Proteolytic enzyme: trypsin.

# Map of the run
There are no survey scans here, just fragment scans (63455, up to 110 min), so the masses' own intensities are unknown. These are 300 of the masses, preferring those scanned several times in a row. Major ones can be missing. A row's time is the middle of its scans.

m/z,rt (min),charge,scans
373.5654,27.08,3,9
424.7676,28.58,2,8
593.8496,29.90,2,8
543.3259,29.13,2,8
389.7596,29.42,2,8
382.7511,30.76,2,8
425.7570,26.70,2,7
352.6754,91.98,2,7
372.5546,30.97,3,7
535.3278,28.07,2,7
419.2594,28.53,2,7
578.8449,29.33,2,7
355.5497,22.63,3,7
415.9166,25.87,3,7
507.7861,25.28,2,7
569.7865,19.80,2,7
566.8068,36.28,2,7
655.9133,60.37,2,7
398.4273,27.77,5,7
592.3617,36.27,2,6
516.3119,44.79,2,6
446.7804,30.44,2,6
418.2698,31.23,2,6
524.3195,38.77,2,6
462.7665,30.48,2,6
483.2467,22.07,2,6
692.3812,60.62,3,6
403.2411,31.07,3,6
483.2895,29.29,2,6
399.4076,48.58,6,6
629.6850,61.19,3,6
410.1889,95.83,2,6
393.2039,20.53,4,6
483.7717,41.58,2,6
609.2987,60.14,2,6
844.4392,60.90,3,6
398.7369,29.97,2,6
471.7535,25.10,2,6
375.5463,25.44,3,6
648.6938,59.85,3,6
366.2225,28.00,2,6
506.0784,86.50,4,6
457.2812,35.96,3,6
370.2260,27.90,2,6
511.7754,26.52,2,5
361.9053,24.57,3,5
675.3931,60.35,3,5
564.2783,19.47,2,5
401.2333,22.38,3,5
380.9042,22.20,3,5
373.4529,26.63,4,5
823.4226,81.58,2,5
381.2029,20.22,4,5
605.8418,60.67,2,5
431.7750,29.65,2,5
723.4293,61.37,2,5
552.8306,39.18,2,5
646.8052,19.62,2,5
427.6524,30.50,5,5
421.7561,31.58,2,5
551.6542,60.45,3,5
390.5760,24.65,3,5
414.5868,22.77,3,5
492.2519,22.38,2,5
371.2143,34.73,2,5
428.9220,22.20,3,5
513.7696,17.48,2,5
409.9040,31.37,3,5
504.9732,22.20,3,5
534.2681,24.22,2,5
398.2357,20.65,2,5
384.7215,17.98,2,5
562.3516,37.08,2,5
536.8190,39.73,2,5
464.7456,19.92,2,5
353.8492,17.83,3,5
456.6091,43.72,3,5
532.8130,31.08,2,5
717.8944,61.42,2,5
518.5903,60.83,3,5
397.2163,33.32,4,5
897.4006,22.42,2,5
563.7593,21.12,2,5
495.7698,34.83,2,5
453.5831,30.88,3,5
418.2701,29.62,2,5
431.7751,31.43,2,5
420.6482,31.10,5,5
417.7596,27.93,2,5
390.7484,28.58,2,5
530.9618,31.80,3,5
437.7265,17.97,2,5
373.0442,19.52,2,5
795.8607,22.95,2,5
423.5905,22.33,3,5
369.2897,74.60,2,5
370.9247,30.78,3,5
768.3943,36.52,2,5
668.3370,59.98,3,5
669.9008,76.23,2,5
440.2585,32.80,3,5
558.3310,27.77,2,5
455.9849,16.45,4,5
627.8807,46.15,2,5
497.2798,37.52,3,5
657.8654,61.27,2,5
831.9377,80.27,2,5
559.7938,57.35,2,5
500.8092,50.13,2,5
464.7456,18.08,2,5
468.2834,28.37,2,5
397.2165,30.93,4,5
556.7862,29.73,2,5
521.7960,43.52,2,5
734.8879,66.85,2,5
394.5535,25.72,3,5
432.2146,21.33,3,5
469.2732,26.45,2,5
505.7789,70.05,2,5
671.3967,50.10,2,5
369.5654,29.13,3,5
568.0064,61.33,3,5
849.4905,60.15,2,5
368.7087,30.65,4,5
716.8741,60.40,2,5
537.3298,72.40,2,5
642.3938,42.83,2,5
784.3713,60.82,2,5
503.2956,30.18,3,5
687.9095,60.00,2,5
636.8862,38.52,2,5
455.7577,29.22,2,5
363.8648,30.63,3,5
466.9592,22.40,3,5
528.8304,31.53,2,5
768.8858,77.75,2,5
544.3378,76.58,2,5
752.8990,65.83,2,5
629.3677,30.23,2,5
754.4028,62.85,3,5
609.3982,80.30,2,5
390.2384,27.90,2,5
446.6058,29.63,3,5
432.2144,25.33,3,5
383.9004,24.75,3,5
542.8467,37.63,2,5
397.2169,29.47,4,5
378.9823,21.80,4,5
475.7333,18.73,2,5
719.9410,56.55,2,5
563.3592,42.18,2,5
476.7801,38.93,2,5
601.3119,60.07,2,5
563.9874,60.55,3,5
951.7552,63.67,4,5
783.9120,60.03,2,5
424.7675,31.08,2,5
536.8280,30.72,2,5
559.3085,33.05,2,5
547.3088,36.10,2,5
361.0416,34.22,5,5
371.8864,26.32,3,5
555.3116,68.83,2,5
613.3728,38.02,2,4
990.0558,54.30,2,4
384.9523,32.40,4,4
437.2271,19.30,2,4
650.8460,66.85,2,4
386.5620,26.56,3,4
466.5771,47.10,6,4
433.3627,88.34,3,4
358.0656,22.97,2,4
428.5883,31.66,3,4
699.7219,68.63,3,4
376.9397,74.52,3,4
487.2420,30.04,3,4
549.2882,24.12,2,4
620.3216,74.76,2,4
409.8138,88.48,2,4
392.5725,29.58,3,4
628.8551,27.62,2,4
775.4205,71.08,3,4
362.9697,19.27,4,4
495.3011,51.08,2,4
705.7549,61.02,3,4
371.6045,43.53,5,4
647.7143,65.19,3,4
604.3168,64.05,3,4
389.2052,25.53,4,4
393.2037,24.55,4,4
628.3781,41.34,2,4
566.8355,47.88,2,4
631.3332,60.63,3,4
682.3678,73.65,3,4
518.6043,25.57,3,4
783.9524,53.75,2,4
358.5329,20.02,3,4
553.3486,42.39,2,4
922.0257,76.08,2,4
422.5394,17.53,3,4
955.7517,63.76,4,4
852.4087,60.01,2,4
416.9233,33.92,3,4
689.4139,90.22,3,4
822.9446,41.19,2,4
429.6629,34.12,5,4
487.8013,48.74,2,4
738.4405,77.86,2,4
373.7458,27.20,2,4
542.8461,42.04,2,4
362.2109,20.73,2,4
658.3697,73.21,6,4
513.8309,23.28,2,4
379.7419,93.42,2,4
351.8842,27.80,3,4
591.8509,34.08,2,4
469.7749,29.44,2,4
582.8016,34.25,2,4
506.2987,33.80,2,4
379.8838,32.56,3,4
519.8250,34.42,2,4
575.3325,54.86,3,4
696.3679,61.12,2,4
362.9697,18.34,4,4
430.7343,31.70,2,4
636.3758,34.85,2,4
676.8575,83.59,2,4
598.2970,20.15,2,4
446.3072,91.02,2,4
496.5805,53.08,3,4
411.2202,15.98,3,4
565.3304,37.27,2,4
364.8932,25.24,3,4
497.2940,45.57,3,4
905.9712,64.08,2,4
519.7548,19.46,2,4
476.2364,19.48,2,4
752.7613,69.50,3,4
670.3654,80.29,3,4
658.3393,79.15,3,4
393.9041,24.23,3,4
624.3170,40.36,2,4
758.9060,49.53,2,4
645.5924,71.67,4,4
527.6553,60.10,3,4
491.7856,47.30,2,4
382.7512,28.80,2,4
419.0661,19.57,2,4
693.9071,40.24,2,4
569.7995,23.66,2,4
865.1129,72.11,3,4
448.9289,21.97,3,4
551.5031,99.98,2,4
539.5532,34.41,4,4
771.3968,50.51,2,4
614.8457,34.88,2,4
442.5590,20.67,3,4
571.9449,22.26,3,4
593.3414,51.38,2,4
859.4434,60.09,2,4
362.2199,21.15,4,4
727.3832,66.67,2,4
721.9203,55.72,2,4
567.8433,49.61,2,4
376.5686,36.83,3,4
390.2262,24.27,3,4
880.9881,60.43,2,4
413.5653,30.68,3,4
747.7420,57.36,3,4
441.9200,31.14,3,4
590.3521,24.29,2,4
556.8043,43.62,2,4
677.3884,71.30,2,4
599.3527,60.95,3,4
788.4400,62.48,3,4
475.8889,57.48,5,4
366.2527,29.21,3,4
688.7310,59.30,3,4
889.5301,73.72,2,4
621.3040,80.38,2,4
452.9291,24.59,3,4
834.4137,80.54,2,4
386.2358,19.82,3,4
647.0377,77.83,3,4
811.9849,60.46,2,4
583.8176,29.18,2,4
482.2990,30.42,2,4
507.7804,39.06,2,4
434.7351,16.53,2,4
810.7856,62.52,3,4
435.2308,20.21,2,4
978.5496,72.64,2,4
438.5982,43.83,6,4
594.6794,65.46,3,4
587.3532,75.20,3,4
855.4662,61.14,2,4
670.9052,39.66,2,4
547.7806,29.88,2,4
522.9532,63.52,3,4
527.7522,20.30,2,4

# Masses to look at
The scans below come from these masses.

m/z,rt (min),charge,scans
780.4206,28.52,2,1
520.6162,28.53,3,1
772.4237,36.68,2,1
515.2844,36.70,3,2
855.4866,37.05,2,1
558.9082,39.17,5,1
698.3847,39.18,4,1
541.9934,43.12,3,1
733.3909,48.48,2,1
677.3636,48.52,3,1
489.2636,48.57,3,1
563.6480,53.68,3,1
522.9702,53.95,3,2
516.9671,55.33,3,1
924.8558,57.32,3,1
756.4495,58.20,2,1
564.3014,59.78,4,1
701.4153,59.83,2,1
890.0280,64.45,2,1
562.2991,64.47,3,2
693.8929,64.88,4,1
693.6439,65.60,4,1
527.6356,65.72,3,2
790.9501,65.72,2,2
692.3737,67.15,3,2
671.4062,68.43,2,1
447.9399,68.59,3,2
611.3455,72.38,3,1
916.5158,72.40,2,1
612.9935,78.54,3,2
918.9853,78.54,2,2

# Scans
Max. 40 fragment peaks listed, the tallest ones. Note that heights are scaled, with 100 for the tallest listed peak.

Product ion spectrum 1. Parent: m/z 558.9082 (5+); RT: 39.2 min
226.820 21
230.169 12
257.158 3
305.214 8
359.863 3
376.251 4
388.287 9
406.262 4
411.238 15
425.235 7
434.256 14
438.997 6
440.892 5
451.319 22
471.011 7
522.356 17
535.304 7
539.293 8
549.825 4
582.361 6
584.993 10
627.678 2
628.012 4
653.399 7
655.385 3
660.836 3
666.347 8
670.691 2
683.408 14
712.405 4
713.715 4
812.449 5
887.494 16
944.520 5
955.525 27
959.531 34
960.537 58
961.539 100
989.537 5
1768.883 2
Top candidate: (tmtpro)-AHAAGHIDQDK(tmtpro)QEQMAK(tmtpro)
Reliability: 99%
Explained peaks:
b2++: 257.158
cleaved tag: 305.214
b8+++: 359.863
b1+: 376.251
b6++: 425.235
b10+++: 440.892
y1+: 451.319
y2+: 522.356
b8++: 539.293
b11+++: 584.993
b12+++: 627.678
b12+++ M+1: 628.012
y3+: 653.399
b4+: 655.385
b10++: 660.836
b13+++: 670.691
b5+: 712.405

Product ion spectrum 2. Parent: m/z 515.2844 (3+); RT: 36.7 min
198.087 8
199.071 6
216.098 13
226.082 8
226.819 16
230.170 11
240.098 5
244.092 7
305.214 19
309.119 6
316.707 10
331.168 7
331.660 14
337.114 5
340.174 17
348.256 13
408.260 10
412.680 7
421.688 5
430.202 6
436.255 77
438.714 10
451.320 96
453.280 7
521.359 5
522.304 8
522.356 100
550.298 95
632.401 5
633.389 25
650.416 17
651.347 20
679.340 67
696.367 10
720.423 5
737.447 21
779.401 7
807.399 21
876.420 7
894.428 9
Top candidate: (tmtpro)-MNEQSQAK(tmtpro)
Reliability: 99%
Explained peaks:
internal QS-H2O: 198.087
internal QS: 216.098
internal NE-H2O: 226.082
internal NE: 244.092
cleaved tag: 305.214
a1+: 408.260
b1+: 436.255
y1+: 451.320
a2+: 522.304
y2+: 522.356
b2+: 550.298
y3-H2O+: 632.401
y3-NH3+: 633.389
y3+: 650.416
a3+: 651.347
b3+: 679.340
y4-NH3+: 720.423
y4+: 737.447
a4+: 779.401
b4+: 807.399
b5-H2O+: 876.420
b5+: 894.428

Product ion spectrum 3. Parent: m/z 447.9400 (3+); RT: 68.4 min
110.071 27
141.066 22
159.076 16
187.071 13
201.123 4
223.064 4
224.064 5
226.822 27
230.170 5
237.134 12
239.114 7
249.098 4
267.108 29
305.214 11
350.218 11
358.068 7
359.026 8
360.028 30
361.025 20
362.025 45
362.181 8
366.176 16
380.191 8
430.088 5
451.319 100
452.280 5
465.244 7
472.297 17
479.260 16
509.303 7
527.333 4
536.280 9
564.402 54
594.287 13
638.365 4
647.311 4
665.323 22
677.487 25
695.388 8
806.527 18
Top candidate: ADLVHEILK(tmtpro)
Reliability: 99%
Explained peaks:
imm(H): 110.071
a2+: 159.076
b2+: 187.071
internal VH: 237.134
internal HE-CO: 239.114
internal HE-H2O: 249.098
internal HE: 267.108
cleaved tag: 305.214
internal LVH: 350.218
internal HEI-H2O: 362.181
internal VHE: 366.176
internal HEI: 380.191
y1+: 451.319
internal DLVH: 465.244
y5++: 472.297
internal LVHE: 479.260
b5+: 536.280
y2+: 564.402
b6-H2O+: 647.311
b6+: 665.323
y3+: 677.487
y4+: 806.527

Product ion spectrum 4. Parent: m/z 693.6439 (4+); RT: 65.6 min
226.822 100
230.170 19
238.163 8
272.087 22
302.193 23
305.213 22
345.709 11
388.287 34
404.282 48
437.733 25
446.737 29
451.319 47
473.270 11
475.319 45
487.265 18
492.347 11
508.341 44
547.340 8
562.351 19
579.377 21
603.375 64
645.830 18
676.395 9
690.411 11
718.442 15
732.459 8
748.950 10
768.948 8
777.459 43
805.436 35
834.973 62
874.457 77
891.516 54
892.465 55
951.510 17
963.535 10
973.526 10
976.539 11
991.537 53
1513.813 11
Top candidate: (tmtpro)-VAQSDSVINGLK(tmtpro)EENQK(tmtpro)
Reliability: 90%
Explained peaks:
cleaved tag: 305.213
b1+: 404.282
y1+: 451.319
b2+: 475.319
y2-NH3+: 562.351
y2+: 579.377
b3+: 603.375
y3-NH3+: 676.395
b4+: 690.411
internal GLK(tmtpro)E: 732.459
y7++: 748.950
y8-NH3++: 768.948
y8++: 777.459
b5+: 805.436
b6-H2O+: 874.457
b6+: 892.465
y5+: 951.510
a7+: 963.535
b7-H2O+: 973.526
b7+: 991.537

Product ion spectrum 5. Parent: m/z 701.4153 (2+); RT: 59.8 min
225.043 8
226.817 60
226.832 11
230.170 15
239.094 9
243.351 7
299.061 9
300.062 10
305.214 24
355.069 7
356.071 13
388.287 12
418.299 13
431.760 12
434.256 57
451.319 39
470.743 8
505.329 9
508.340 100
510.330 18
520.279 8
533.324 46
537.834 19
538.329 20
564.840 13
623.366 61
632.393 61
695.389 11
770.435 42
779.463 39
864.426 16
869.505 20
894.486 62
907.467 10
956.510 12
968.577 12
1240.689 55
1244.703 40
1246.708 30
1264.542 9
Top candidate: (tmtpro)-EVVFN(deam)GK(tmtpro)
Reliability: 99%
Explained peaks:
cleaved tag: 305.214
b1+: 434.256
y1+: 451.319
a2+: 505.329
y2+: 508.340
b2+: 533.324
y3+: 623.366
b3+: 632.393
y4+: 770.435
b4+: 779.463
y5+: 869.505
b5+: 894.486
y6+: 968.577

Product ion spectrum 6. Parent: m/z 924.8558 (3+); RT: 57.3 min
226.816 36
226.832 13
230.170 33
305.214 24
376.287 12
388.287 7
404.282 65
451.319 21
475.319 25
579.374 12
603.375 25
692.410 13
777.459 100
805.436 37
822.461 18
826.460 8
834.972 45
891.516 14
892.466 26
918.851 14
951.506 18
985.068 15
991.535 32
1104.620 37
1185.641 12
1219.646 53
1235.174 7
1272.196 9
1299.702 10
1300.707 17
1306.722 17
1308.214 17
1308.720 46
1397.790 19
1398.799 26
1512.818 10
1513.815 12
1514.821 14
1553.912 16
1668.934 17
Compared with scan 4, this peptide measures about 1.00 Da heavier. Shared peaks include that scan's b3+, b5+, b6+, b7+, y1+, y2+, y5+ and y8++.
Top candidate: (tmtpro)-VAQSDSVIN(deam)GLK(tmtpro)EENQK(tmtpro)
Reliability: 99%
Explained peaks:
cleaved tag: 305.214
a1+: 376.287
b1+: 404.282
y1+: 451.319
b2+: 475.319
y2+: 579.374
b3+: 603.375
y6++: 692.410
y8++: 777.459
b5+: 805.436
y4+: 822.461
y9-NH3++: 826.460
y9++: 834.972
y10++: 891.516
b6+: 892.466
p-H2O+++: 918.851
y5+: 951.506
b7+: 991.535
b8+: 1104.620
b9+: 1219.646
y8+: 1553.912
y9+: 1668.934

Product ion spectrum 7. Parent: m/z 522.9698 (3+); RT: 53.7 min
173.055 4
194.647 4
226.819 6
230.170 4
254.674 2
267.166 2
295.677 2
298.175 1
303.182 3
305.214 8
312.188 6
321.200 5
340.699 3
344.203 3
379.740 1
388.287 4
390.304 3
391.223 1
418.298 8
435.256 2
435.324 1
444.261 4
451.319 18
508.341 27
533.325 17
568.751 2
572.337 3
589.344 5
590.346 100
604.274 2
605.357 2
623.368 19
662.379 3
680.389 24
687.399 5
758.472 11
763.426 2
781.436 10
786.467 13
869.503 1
Top candidate: (tmtpro)-LDGPVTGN(deam)GK(tmtpro)
Reliability: 99%
Explained peaks:
internal DG: 173.055
y2++: 254.674
internal PVT: 298.175
cleaved tag: 305.214
y3++: 312.188
y4++: 340.699
a1+: 390.304
y5++: 391.223
b1+: 418.298
y1+: 451.319
y2+: 508.341
b2+: 533.325
b3-H2O+: 572.337
b3+: 590.346
y3-H2O+: 605.357
y3+: 623.368
y4-H2O+: 662.379
y4+: 680.389
b4+: 687.399
a5+: 758.472
y5-H2O+: 763.426
y5+: 781.436
b5+: 786.467
b6-H2O+: 869.503

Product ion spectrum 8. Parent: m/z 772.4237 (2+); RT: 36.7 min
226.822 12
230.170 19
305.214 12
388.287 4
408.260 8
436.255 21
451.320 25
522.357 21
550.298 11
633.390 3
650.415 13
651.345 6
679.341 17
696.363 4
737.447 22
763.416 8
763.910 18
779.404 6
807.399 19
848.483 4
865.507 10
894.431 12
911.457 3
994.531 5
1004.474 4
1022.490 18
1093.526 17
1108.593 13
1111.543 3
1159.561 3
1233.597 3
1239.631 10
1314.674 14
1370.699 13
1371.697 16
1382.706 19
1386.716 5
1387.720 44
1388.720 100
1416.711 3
The same neutral mass as scan 2, in a different charge state and at about the same time. The peaks in common include that scan's b2+, b3+, b4+, b5+, y1+, y2+, y3+ and y4+.
Top candidate: (tmtpro)-MNEQSQAK(tmtpro)
Reliability: 99%
Explained peaks:
cleaved tag: 305.214
a1+: 408.260
b1+: 436.255
y1+: 451.320
y2+: 522.357
b2+: 550.298
y3-NH3+: 633.390
y3+: 650.415
a3+: 651.345
b3+: 679.341
y4+: 737.447
p-H2O++: 763.416
p-NH3++: 763.910
a4+: 779.404
b4+: 807.399
y5-NH3+: 848.483
y5+: 865.507
b5+: 894.431
b6-H2O+: 1004.474
b6+: 1022.490
b7+: 1093.526
y7+: 1108.593

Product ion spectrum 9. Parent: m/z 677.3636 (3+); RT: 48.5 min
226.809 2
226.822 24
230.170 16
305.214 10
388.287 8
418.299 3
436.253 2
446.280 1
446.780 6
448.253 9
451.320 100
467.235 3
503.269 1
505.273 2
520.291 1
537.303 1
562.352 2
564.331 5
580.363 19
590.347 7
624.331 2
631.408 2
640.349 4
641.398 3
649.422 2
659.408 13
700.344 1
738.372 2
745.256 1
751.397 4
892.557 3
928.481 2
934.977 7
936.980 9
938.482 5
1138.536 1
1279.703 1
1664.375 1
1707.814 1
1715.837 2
Top candidate: (tmtpro)-MTVDTNGDGK(tmtpro)IDR
Reliability: 90%
Explained peaks:
cleaved tag: 305.214
b1+: 436.253
y5++: 446.780
b2+: 537.303
y9++: 640.349
b4+: 751.397
y5+: 892.557
b12++: 928.481
b8+: 1138.536

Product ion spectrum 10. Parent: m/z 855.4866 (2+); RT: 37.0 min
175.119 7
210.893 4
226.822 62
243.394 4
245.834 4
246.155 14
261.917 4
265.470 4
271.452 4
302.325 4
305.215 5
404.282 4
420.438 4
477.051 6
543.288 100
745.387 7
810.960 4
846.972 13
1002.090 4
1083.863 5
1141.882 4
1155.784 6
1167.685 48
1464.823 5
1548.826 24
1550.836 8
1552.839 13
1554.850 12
Top candidate: (tmtpro)-VK(tmtpro)ESDPAEAR
Reliability: 90%
Explained peaks:
y1+: 175.119
y2+: 246.155
cleaved tag: 305.215
b1+: 404.282
y5+: 543.288
p-NH3++: 846.972
b5+: 1167.685
b8+: 1464.823

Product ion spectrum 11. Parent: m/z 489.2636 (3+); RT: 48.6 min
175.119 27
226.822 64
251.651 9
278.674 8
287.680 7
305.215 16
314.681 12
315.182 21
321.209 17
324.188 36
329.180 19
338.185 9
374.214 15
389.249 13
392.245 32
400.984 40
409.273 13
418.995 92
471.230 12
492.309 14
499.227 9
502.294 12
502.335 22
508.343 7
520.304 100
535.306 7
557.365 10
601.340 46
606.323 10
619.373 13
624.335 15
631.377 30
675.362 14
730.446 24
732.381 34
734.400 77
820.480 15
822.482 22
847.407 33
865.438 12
Top candidate: (tmtpro)-SQVDMLNAQR
Reliability: 99%
Explained peaks:
y1+: 175.119
cleaved tag: 305.215
y3+: 374.214
b1+: 392.245
y4-NH3+: 471.230
a2+: 492.309
b2-H2O+: 502.294
b2+: 520.304
y5+: 601.340
b3+: 619.373
y6+: 732.381
b4+: 734.400
y7+: 847.407
b5+: 865.438

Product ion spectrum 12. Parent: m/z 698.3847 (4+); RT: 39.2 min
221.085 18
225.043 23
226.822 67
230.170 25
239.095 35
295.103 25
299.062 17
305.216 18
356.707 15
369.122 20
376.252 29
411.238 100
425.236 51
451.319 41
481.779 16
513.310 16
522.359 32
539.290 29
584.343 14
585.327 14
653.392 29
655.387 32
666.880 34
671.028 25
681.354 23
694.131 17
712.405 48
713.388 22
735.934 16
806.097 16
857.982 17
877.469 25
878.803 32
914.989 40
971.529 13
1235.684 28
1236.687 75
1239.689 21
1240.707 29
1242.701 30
The same neutral mass as scan 1, at another charge and at about the same time. Recurring here: scan 1's b1+, b4+, b5+, b6++, b8++, y1+, y2+ and y3+.
Top candidate: (tmtpro)-AHAAGHIDQDK(tmtpro)QEQMAK(tmtpro)
Reliability: 99%
Explained peaks:
cleaved tag: 305.216
b5++: 356.707
b1+: 376.252
b6++: 425.236
y1+: 451.319
b7++: 481.779
b2+: 513.310
y2+: 522.359
b8++: 539.290
b3+: 584.343
y3+: 653.392
b4+: 655.387
p-NH3++++: 694.131
b5+: 712.405
y7++: 735.934
y10++: 914.989
y11++: 971.529

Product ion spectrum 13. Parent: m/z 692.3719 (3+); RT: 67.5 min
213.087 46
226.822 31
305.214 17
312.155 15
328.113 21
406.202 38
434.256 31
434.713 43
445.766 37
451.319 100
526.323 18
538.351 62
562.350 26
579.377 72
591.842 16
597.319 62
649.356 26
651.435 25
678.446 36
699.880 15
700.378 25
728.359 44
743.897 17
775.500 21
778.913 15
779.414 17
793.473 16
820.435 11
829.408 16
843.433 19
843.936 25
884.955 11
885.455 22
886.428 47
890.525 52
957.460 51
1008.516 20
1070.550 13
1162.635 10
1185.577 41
Top candidate: (tmtpro)-EYMTGALDPDVQK(tmtpro)
Reliability: 99%
Explained peaks:
internal DP: 213.087
cleaved tag: 305.214
internal PDV: 312.155
internal DPD: 328.113
b1+: 434.256
y5++: 445.766
y1+: 451.319
y2-NH3+: 562.350
y2+: 579.377
b2+: 597.319
y3+: 678.446
b3+: 728.359
y4+: 793.473
b4+: 829.408
b5+: 886.428
y5+: 890.525
b6+: 957.460
b7+: 1070.550
b8+: 1185.577

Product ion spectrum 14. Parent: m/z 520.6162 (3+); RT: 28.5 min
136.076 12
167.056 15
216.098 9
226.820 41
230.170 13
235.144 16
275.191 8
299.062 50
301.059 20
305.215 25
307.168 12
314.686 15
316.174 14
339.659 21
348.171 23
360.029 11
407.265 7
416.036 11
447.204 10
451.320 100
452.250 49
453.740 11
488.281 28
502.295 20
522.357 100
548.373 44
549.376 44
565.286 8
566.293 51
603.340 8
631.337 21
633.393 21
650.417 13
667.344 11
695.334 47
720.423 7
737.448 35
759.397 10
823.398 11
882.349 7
Against scan 8, the neutral mass is about 15.99 Da heavier. Recurring here: scan 8's y1+, y2+, y3+ and y4+. Shifted by that mass: scan 8's b1+ to 452.250, b2+ to 566.293, b3+ to 695.334, b4+ to 823.398.
Top candidate: (tmtpro)-M(ox)NEQSQAK(tmtpro)
Reliability: 99%
Explained peaks:
internal QS: 216.098
cleaved tag: 305.215
y1+: 451.320
b1+: 452.250
b2-CH4SO+: 502.295
y2+: 522.357
b2+: 566.293
b3-CH4SO+: 631.337
y3-NH3+: 633.393
y3+: 650.417
a3+: 667.344
b3+: 695.334
y4-NH3+: 720.423
y4+: 737.448
b4-CH4SO+: 759.397
b4+: 823.398

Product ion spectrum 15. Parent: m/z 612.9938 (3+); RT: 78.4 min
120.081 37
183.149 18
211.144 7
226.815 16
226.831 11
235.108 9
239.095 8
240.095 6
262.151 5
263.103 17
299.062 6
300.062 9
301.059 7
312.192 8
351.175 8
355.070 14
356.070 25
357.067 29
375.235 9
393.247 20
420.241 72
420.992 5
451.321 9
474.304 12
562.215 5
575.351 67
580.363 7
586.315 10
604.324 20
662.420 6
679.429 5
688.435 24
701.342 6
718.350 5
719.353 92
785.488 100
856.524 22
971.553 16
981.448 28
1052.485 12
Top candidate: (tmtpro)-DPSDFDAPITVLSR
Reliability: 99%
Explained peaks:
imm(F): 120.081
internal PI-CO: 183.149
internal PI: 211.144
internal DF-CO: 235.108
y2+: 262.151
internal DF: 263.103
internal PIT: 312.192
y3+: 375.235
y7++: 393.247
b1+: 420.241
y4+: 474.304
internal PSDFD: 562.215
y5+: 575.351
b3-H2O+: 586.315
b3+: 604.324
y6+: 688.435
b4-H2O+: 701.342
b4+: 719.353
y7+: 785.488
y8+: 856.524
y9+: 971.553
b6+: 981.448
b7+: 1052.485

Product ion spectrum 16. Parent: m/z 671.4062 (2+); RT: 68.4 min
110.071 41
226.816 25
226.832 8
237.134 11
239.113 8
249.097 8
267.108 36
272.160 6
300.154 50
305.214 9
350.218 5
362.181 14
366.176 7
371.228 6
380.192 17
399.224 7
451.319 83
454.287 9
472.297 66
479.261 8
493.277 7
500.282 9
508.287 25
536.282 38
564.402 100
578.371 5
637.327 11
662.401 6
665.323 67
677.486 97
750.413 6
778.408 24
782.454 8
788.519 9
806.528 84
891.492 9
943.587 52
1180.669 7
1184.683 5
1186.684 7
The same neutral mass as scan 3, in a different charge state and at about the same time. Shared peaks include that scan's b5+, b6+, y1+, y2+, y3+, y4+ and y5++.
Top candidate: ADLVHEILK(tmtpro)
Reliability: 99%
Explained peaks:
imm(H): 110.071
internal VH: 237.134
internal HE-CO: 239.113
internal HE-H2O: 249.097
internal HE: 267.108
a3+: 272.160
b3+: 300.154
cleaved tag: 305.214
internal LVH: 350.218
internal HEI-H2O: 362.181
internal VHE: 366.176
a4+: 371.228
internal HEI: 380.192
b4+: 399.224
y1+: 451.319
y5++: 472.297
internal LVHE: 479.261
internal HEIL: 493.277
a5+: 508.287
b5+: 536.282
y2+: 564.402
y7++: 578.371
a6+: 637.327
p-H2O++: 662.401
b6+: 665.323
y3+: 677.486
a7+: 750.413
b7+: 778.408
y4-H2O+: 788.519
y4+: 806.528
b8+: 891.492
y5+: 943.587

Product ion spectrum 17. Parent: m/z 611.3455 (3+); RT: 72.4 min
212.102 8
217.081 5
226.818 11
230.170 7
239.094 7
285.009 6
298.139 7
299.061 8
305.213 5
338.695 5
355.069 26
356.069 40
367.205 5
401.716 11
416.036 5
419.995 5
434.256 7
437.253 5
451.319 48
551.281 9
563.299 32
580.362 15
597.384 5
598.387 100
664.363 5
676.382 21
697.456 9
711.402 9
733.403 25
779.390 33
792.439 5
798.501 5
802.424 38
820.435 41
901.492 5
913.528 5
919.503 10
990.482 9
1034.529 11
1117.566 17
Top candidate: (tmtpro)-EEIGSVDTVFK(tmtpro)
Reliability: 99%
Explained peaks:
internal DT: 217.081
cleaved tag: 305.213
b1+: 434.256
y1+: 451.319
b2+: 563.299
y2+: 598.387
b3+: 676.382
y3+: 697.456
b4+: 733.403
a5+: 792.439
y4+: 798.501
b5-H2O+: 802.424
b5+: 820.435
b6-H2O+: 901.492
y5+: 913.528
b6+: 919.503
b7+: 1034.529
b8-H2O+: 1117.566

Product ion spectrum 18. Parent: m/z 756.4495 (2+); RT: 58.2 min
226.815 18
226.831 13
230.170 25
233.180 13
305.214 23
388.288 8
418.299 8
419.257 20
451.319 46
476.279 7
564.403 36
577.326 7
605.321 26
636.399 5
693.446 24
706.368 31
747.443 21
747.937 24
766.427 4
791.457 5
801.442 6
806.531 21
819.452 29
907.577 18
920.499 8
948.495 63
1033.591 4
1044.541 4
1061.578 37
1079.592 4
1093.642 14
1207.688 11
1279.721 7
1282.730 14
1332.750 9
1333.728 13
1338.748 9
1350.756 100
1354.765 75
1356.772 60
Top candidate: (tmtpro)-NGETLELK(tmtpro)
Reliability: 99%
Explained peaks:
cleaved tag: 305.214
b1+: 419.257
y1+: 451.319
b2+: 476.279
y2+: 564.403
a3+: 577.326
b3+: 605.321
y3+: 693.446
b4+: 706.368
p-H2O++: 747.443
p-NH3++: 747.937
a5+: 791.457
b5-H2O+: 801.442
y4+: 806.531
b5+: 819.452
y5+: 907.577
a6+: 920.499
b6+: 948.495
b7+: 1061.578
y7+: 1093.642

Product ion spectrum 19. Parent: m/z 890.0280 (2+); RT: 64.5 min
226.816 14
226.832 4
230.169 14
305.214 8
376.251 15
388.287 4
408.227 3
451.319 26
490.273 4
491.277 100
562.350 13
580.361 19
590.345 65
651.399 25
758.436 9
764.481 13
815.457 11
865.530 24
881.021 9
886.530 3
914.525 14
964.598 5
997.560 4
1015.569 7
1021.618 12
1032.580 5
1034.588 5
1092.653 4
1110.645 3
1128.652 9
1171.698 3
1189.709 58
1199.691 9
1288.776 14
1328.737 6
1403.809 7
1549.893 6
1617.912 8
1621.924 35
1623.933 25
Top candidate: (tmtpro)-ADVPAGVTLAEK(tmtpro)
Reliability: 99%
Explained peaks:
cleaved tag: 305.214
b1+: 376.251
y1+: 451.319
b2+: 491.277
a3+: 562.350
y2+: 580.361
b3+: 590.345
y3+: 651.399
b5+: 758.436
y4+: 764.481
b6+: 815.457
y5+: 865.530
p-H2O++: 881.021
a7+: 886.530
b7+: 914.525
y6+: 964.598
b8-H2O+: 997.560
b8+: 1015.569
y7+: 1021.618
y8+: 1092.653
b9-H2O+: 1110.645
b9+: 1128.652
y9-H2O+: 1171.698
y9+: 1189.709
b10+: 1199.691
y10+: 1288.776
b11+: 1328.737
y11+: 1403.809

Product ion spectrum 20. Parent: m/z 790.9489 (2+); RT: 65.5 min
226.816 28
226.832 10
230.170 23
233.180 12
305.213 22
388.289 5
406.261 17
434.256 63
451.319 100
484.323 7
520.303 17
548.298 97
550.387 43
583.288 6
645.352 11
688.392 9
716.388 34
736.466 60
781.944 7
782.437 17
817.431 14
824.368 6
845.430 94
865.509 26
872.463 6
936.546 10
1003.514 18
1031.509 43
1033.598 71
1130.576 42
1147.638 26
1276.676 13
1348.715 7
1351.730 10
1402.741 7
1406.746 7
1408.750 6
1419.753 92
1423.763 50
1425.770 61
Top candidate: (tmtpro)-ENPAEWVK(tmtpro)
Reliability: 99%
Explained peaks:
cleaved tag: 305.213
a1+: 406.261
b1+: 434.256
y1+: 451.319
a2+: 520.303
b2+: 548.298
y2+: 550.387
internal PAEWV: 583.288
b3+: 645.352
a4+: 688.392
b4+: 716.388
y3+: 736.466
p-H2O++: 781.944
p-NH3++: 782.437
a5+: 817.431
b5+: 845.430
y4+: 865.509
y5+: 936.546
a6+: 1003.514
b6+: 1031.509
y6+: 1033.598
b7+: 1130.576
y7+: 1147.638

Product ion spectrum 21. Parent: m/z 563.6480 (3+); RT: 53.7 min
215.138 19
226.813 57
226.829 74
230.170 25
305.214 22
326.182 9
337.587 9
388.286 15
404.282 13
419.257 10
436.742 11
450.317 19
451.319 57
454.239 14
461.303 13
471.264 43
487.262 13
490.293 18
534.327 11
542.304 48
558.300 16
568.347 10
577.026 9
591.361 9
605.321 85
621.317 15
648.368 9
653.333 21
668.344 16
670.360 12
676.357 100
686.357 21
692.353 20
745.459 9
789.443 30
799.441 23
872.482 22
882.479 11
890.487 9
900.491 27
Top candidate: unassigned

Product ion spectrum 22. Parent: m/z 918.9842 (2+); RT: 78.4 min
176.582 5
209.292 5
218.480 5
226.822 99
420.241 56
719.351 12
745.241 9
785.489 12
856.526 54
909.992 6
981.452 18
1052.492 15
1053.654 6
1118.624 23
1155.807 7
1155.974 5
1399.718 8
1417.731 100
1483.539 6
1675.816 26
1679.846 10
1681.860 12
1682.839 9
Same neutral mass as scan 15, in a different charge state and at about the same time. Recurring here: scan 15's b1+, b4+, b6+, b7+, y7+ and y8+.
Top candidate: (tmtpro)-DPSDFDAPITVLSR
Reliability: 90%
Explained peaks:
b1+: 420.241
b4+: 719.351
y7+: 785.489
y8+: 856.526
p-H2O++: 909.992
b6+: 981.452
b7+: 1052.492
y10+: 1118.624
y13-H2O+: 1399.718
y13+: 1417.731

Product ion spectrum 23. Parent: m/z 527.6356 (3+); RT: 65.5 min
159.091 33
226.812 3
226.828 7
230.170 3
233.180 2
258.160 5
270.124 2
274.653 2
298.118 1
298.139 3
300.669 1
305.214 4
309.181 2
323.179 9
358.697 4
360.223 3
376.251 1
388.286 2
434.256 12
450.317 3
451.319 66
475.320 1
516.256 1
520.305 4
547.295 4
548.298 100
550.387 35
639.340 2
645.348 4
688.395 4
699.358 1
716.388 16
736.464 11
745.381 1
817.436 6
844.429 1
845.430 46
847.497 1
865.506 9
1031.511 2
The same neutral mass as scan 20, in a different charge state and at about the same time. Recurring here: that scan's b3+, b4+, b5+, b6+, y1+, y2+, y3+ and y4+.
Top candidate: (tmtpro)-ENPAEWVK(tmtpro)
Reliability: 99%
Explained peaks:
imm(W): 159.091
internal PAE: 298.139
cleaved tag: 305.214
y3-NH3++: 360.223
b1+: 434.256
y1+: 451.319
a2+: 520.305
b2+: 548.298
y2+: 550.387
b3+: 645.348
a4+: 688.395
b4-NH3+: 699.358
b4+: 716.388
y3+: 736.464
a5+: 817.436
b5+: 845.430
y4-H2O+: 847.497
y4+: 865.506
b6+: 1031.511

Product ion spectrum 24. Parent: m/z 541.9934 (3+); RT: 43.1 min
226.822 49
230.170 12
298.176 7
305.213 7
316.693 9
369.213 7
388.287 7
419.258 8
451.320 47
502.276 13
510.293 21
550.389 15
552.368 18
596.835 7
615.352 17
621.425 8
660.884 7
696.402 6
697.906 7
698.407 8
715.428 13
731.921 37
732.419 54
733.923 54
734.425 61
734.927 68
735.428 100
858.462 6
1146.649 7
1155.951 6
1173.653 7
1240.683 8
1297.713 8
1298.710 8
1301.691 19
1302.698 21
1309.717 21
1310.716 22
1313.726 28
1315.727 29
Top candidate: (tmtpro)-NGRIEEAVK(tmtpro)
Reliability: 90%
Explained peaks:
cleaved tag: 305.213
b3++: 316.693
b1+: 419.258
y1+: 451.320
b6++: 502.276
y2+: 550.389
b3-NH3+: 615.352
y3+: 621.425
b8+: 1173.653

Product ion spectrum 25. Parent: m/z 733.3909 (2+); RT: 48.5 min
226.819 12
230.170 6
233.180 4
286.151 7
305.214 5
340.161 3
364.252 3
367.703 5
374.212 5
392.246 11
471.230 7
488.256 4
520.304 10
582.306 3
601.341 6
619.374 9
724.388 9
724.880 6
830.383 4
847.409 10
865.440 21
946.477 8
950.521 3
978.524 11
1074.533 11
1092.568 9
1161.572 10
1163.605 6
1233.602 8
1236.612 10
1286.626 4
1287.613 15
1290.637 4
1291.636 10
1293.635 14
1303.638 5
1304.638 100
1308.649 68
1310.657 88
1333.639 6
The same neutral mass as scan 11, at another charge and at about the same time. Shared peaks include scan 11's b1+, b2+, b3+, b5+, y3+, y5+ and y7+.
Top candidate: (tmtpro)-SQVDMLNAQR
Reliability: 99%
Explained peaks:
y2-NH3+: 286.151
cleaved tag: 305.214
a1+: 364.252
y3+: 374.212
b1+: 392.246
y4-NH3+: 471.230
y4+: 488.256
b2+: 520.304
y5+: 601.341
b3+: 619.374
p-H2O++: 724.388
p-NH3++: 724.880
y7-NH3+: 830.383
y7+: 847.409
b5+: 865.440
y8+: 946.477
b6+: 978.524
y9+: 1074.533
b7+: 1092.568
b8+: 1163.605

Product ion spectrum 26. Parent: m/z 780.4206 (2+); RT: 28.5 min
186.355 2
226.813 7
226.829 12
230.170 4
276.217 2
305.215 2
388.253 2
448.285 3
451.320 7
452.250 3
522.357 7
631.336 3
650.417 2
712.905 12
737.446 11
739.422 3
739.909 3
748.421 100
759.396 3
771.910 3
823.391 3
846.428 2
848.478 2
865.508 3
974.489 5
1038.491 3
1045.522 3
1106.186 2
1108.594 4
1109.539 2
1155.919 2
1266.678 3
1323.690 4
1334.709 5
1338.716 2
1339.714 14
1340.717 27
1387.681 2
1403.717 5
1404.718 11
The same neutral mass as scan 14, at another charge and at about the same time. Shared peaks include that scan's b1+, b4+, y1+, y2+, y3+ and y4+.
Top candidate: (tmtpro)-M(ox)NEQSQAK(tmtpro)
Reliability: 99%
Explained peaks:
cleaved tag: 305.215
y1+: 451.320
b1+: 452.250
y2+: 522.357
b3-CH4SO+: 631.336
y3+: 650.417
y4+: 737.446
p-CH4SO++: 748.421
b4-CH4SO+: 759.396
p-NH3++: 771.910
b4+: 823.391
b5-CH4SO+: 846.428
y5-NH3+: 848.478
y5+: 865.508
b6-CH4SO+: 974.489
b6+: 1038.491
b7-CH4SO+: 1045.522
y7+: 1108.594

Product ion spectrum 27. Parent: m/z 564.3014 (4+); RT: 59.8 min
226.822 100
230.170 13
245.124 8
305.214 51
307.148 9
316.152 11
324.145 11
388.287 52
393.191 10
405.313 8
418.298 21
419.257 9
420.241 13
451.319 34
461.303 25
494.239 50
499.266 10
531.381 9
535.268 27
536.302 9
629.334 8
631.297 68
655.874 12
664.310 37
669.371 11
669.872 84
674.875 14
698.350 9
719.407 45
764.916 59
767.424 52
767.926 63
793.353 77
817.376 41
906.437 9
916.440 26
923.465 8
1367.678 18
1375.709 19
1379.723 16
Top candidate: (tmtpro)-DDEEIK(tmtpro)VWHTMSR
Reliability: 99%
Explained peaks:
y2-NH3+: 245.124
cleaved tag: 305.214
y5-H2O++: 307.148
y5++: 316.152
internal WH: 324.145
y3+: 393.191
b1+: 420.241
y4+: 494.239
b2+: 535.268
y5+: 631.297
b3+: 664.310
b6++: 669.872
y8++: 674.875
b7++: 719.407
b4+: 793.353
y6+: 817.376
b5+: 906.437
y7+: 916.440

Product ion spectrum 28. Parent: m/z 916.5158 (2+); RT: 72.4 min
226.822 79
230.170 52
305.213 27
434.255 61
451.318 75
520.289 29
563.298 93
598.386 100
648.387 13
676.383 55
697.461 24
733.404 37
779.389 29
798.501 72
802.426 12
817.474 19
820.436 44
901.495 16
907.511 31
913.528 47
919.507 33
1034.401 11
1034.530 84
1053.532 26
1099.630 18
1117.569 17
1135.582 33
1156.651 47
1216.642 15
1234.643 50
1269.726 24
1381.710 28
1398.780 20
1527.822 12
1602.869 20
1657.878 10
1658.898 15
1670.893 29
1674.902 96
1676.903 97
The same neutral mass as scan 17, in a different charge state and at about the same time. The peaks in common include scan 17's b5+, b6+, b7+, y1+, y2+, y3+, y4+ and y5+.
Top candidate: (tmtpro)-EEIGSVDTVFK(tmtpro)
Reliability: 99%
Explained peaks:
cleaved tag: 305.213
b1+: 434.255
y1+: 451.318
b2+: 563.298
y2+: 598.386
a3+: 648.387
b3+: 676.383
y3+: 697.461
b4+: 733.404
y4+: 798.501
b5-H2O+: 802.426
b5+: 820.436
b6-H2O+: 901.495
p-H2O++: 907.511
y5+: 913.528
b6+: 919.507
b7+: 1034.530
y7+: 1099.630
b8-H2O+: 1117.569
b8+: 1135.582
y8+: 1156.651
b9-H2O+: 1216.642
b9+: 1234.643
y9+: 1269.726
b10+: 1381.710
y10+: 1398.780

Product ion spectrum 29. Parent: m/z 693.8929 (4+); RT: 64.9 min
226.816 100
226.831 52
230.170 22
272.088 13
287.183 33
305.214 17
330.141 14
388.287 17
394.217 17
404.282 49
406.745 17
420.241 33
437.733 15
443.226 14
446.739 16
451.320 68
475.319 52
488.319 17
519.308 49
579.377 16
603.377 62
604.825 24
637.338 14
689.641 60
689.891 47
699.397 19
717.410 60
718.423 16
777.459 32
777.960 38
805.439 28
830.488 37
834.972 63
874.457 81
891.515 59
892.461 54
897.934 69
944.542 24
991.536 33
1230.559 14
Same neutral mass as scan 6, at another charge, but 8 min later. Shared peaks include that scan's b5+, b6+, b7+, y1+, y2+, y8++, y9++ and y10++.
Top candidate: (tmtpro)-VAQSDSVIN(deam)GLK(tmtpro)EENQK(tmtpro)
Reliability: 95%
Runners-up: (tmtpro)-VAQSDSVINGLK(tmtpro)EEN(deam)QK(tmtpro) [5%]
Explained peaks, taking the likeliest candidate:
cleaved tag: 305.214
b1+: 404.282
y1+: 451.320
b2+: 475.319
y2+: 579.377
b3+: 603.377
p-NH3++++: 689.641
p-NH3++++ M+1: 689.891
y8++: 777.459
y8++ M+1: 777.960
b5+: 805.439
y9++: 834.972
b6-H2O+: 874.457
y10++: 891.515
b6+: 892.461
b7+: 991.536

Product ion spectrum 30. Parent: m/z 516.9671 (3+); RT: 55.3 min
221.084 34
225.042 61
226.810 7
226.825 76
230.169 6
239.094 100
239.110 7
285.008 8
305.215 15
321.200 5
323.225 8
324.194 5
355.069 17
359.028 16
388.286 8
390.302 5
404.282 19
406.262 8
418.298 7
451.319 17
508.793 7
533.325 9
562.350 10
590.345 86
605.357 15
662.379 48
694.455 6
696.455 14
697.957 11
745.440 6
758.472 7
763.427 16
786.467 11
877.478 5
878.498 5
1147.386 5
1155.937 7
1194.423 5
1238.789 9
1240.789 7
Compared with scan 7, this peptide measures about 18.01 Da lighter. The peaks in common include scan 7's b1+, b2+, b3+, b5+ and y1+. Moved by the same mass: that scan's y3+ to 605.357, y4+ to 662.379, y5+ to 763.427.
Top candidate: (tmtpro)-LDGPVTGN(-nh3)GK(tmtpro)
Reliability: 70%
Runners-up: something else [30%]
Explained peaks:
cleaved tag: 305.215
a1+: 390.302
b1+: 418.298
y1+: 451.319
y8++: 508.793
b2+: 533.325
a3+: 562.350
b3+: 590.345
y3+: 605.357
y4+: 662.379
a5+: 758.472
y5+: 763.427
b5+: 786.467

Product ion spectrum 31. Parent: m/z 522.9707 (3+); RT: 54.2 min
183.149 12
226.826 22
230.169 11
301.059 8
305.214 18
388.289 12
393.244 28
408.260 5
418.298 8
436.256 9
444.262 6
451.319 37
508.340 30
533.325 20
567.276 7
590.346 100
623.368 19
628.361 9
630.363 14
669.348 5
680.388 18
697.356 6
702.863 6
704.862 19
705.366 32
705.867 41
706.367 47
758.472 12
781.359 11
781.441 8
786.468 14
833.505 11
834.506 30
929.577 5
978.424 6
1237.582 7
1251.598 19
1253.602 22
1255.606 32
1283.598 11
The same precursor as scan 7. The peaks in common include scan 7's b2+, b3+, b5+, y1+, y2+, y3+, y4+ and y5+.
Top candidate: (tmtpro)-LDGPVTGN(deam)GK(tmtpro)
Reliability: 99%
Explained peaks:
cleaved tag: 305.214
b1+: 418.298
y1+: 451.319
y2+: 508.340
b2+: 533.325
b3+: 590.346
y3+: 623.368
y4+: 680.388
a5+: 758.472
y5+: 781.441
b5+: 786.468

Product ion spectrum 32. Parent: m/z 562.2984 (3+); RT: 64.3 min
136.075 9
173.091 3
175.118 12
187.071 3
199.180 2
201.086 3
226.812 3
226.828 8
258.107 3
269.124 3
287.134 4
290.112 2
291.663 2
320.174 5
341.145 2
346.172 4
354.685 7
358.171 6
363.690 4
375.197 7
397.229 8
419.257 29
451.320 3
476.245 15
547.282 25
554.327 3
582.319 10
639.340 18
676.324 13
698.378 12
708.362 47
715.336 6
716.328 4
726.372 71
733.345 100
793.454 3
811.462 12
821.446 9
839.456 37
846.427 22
Top candidate: (tmtpro)-NYGSLIGEATAER
Reliability: 99%
Explained peaks:
imm(Y): 136.075
internal AT: 173.091
y1+: 175.118
internal GE: 187.071
internal EA: 201.086
internal GEA: 258.107
y2-NH3+: 287.134
y3-NH3+: 358.171
y3+: 375.197
b1+: 419.257
y4+: 476.245
y5+: 547.282
a2+: 554.327
b2+: 582.319
b3+: 639.340
y6+: 676.324
a4+: 698.378
b4-H2O+: 708.362
y7-H2O+: 715.336
b4+: 726.372
y7+: 733.345
a5+: 811.462
b5-H2O+: 821.446
b5+: 839.456
y8+: 846.427

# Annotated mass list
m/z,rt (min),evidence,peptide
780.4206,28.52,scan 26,(tmtpro)-M(ox)NEQSQAK(tmtpro)
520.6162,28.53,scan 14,(tmtpro)-M(ox)NEQSQAK(tmtpro)
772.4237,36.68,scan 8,(tmtpro)-MNEQSQAK(tmtpro)
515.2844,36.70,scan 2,(tmtpro)-MNEQSQAK(tmtpro)
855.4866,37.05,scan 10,(tmtpro)-VK(tmtpro)ESDPAEAR
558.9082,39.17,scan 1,(tmtpro)-AHAAGHIDQDK(tmtpro)QEQMAK(tmtpro)
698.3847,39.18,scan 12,(tmtpro)-AHAAGHIDQDK(tmtpro)QEQMAK(tmtpro)
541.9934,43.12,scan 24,(tmtpro)-NGRIEEAVK(tmtpro)
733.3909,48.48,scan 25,(tmtpro)-SQVDMLNAQR
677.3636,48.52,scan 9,(tmtpro)-MTVDTNGDGK(tmtpro)IDR
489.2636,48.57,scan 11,(tmtpro)-SQVDMLNAQR
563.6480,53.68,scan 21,unlabelled
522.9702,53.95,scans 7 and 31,(tmtpro)-LDGPVTGN(deam)GK(tmtpro)
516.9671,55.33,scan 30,(tmtpro)-LDGPVTGN(-nh3)GK(tmtpro) (uncertain)
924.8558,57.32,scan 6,(tmtpro)-VAQSDSVIN(deam)GLK(tmtpro)EENQK(tmtpro)
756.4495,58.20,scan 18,(tmtpro)-NGETLELK(tmtpro)
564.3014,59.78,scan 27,(tmtpro)-DDEEIK(tmtpro)VWHTMSR
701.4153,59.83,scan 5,(tmtpro)-EVVFN(deam)GK(tmtpro)
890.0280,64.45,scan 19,(tmtpro)-ADVPAGVTLAEK(tmtpro)
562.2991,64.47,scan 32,(tmtpro)-NYGSLIGEATAER
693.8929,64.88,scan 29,(tmtpro)-VAQSDSVIN(deam)GLK(tmtpro)EENQK(tmtpro) (site uncertain)
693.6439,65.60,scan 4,(tmtpro)-VAQSDSVINGLK(tmtpro)EENQK(tmtpro)
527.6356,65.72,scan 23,(tmtpro)-ENPAEWVK(tmtpro)
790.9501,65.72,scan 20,(tmtpro)-ENPAEWVK(tmtpro)
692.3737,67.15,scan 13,(tmtpro)-EYMTGALDPDVQK(tmtpro)
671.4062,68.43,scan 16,ADLVHEILK(tmtpro)
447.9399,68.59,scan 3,ADLVHEILK(tmtpro)
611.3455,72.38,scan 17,(tmtpro)-EEIGSVDTVFK(tmtpro)
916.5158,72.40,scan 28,(tmtpro)-EEIGSVDTVFK(tmtpro)
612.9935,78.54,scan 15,(tmtpro)-DPSDFDAPITVLSR
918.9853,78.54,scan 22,(tmtpro)-DPSDFDAPITVLSR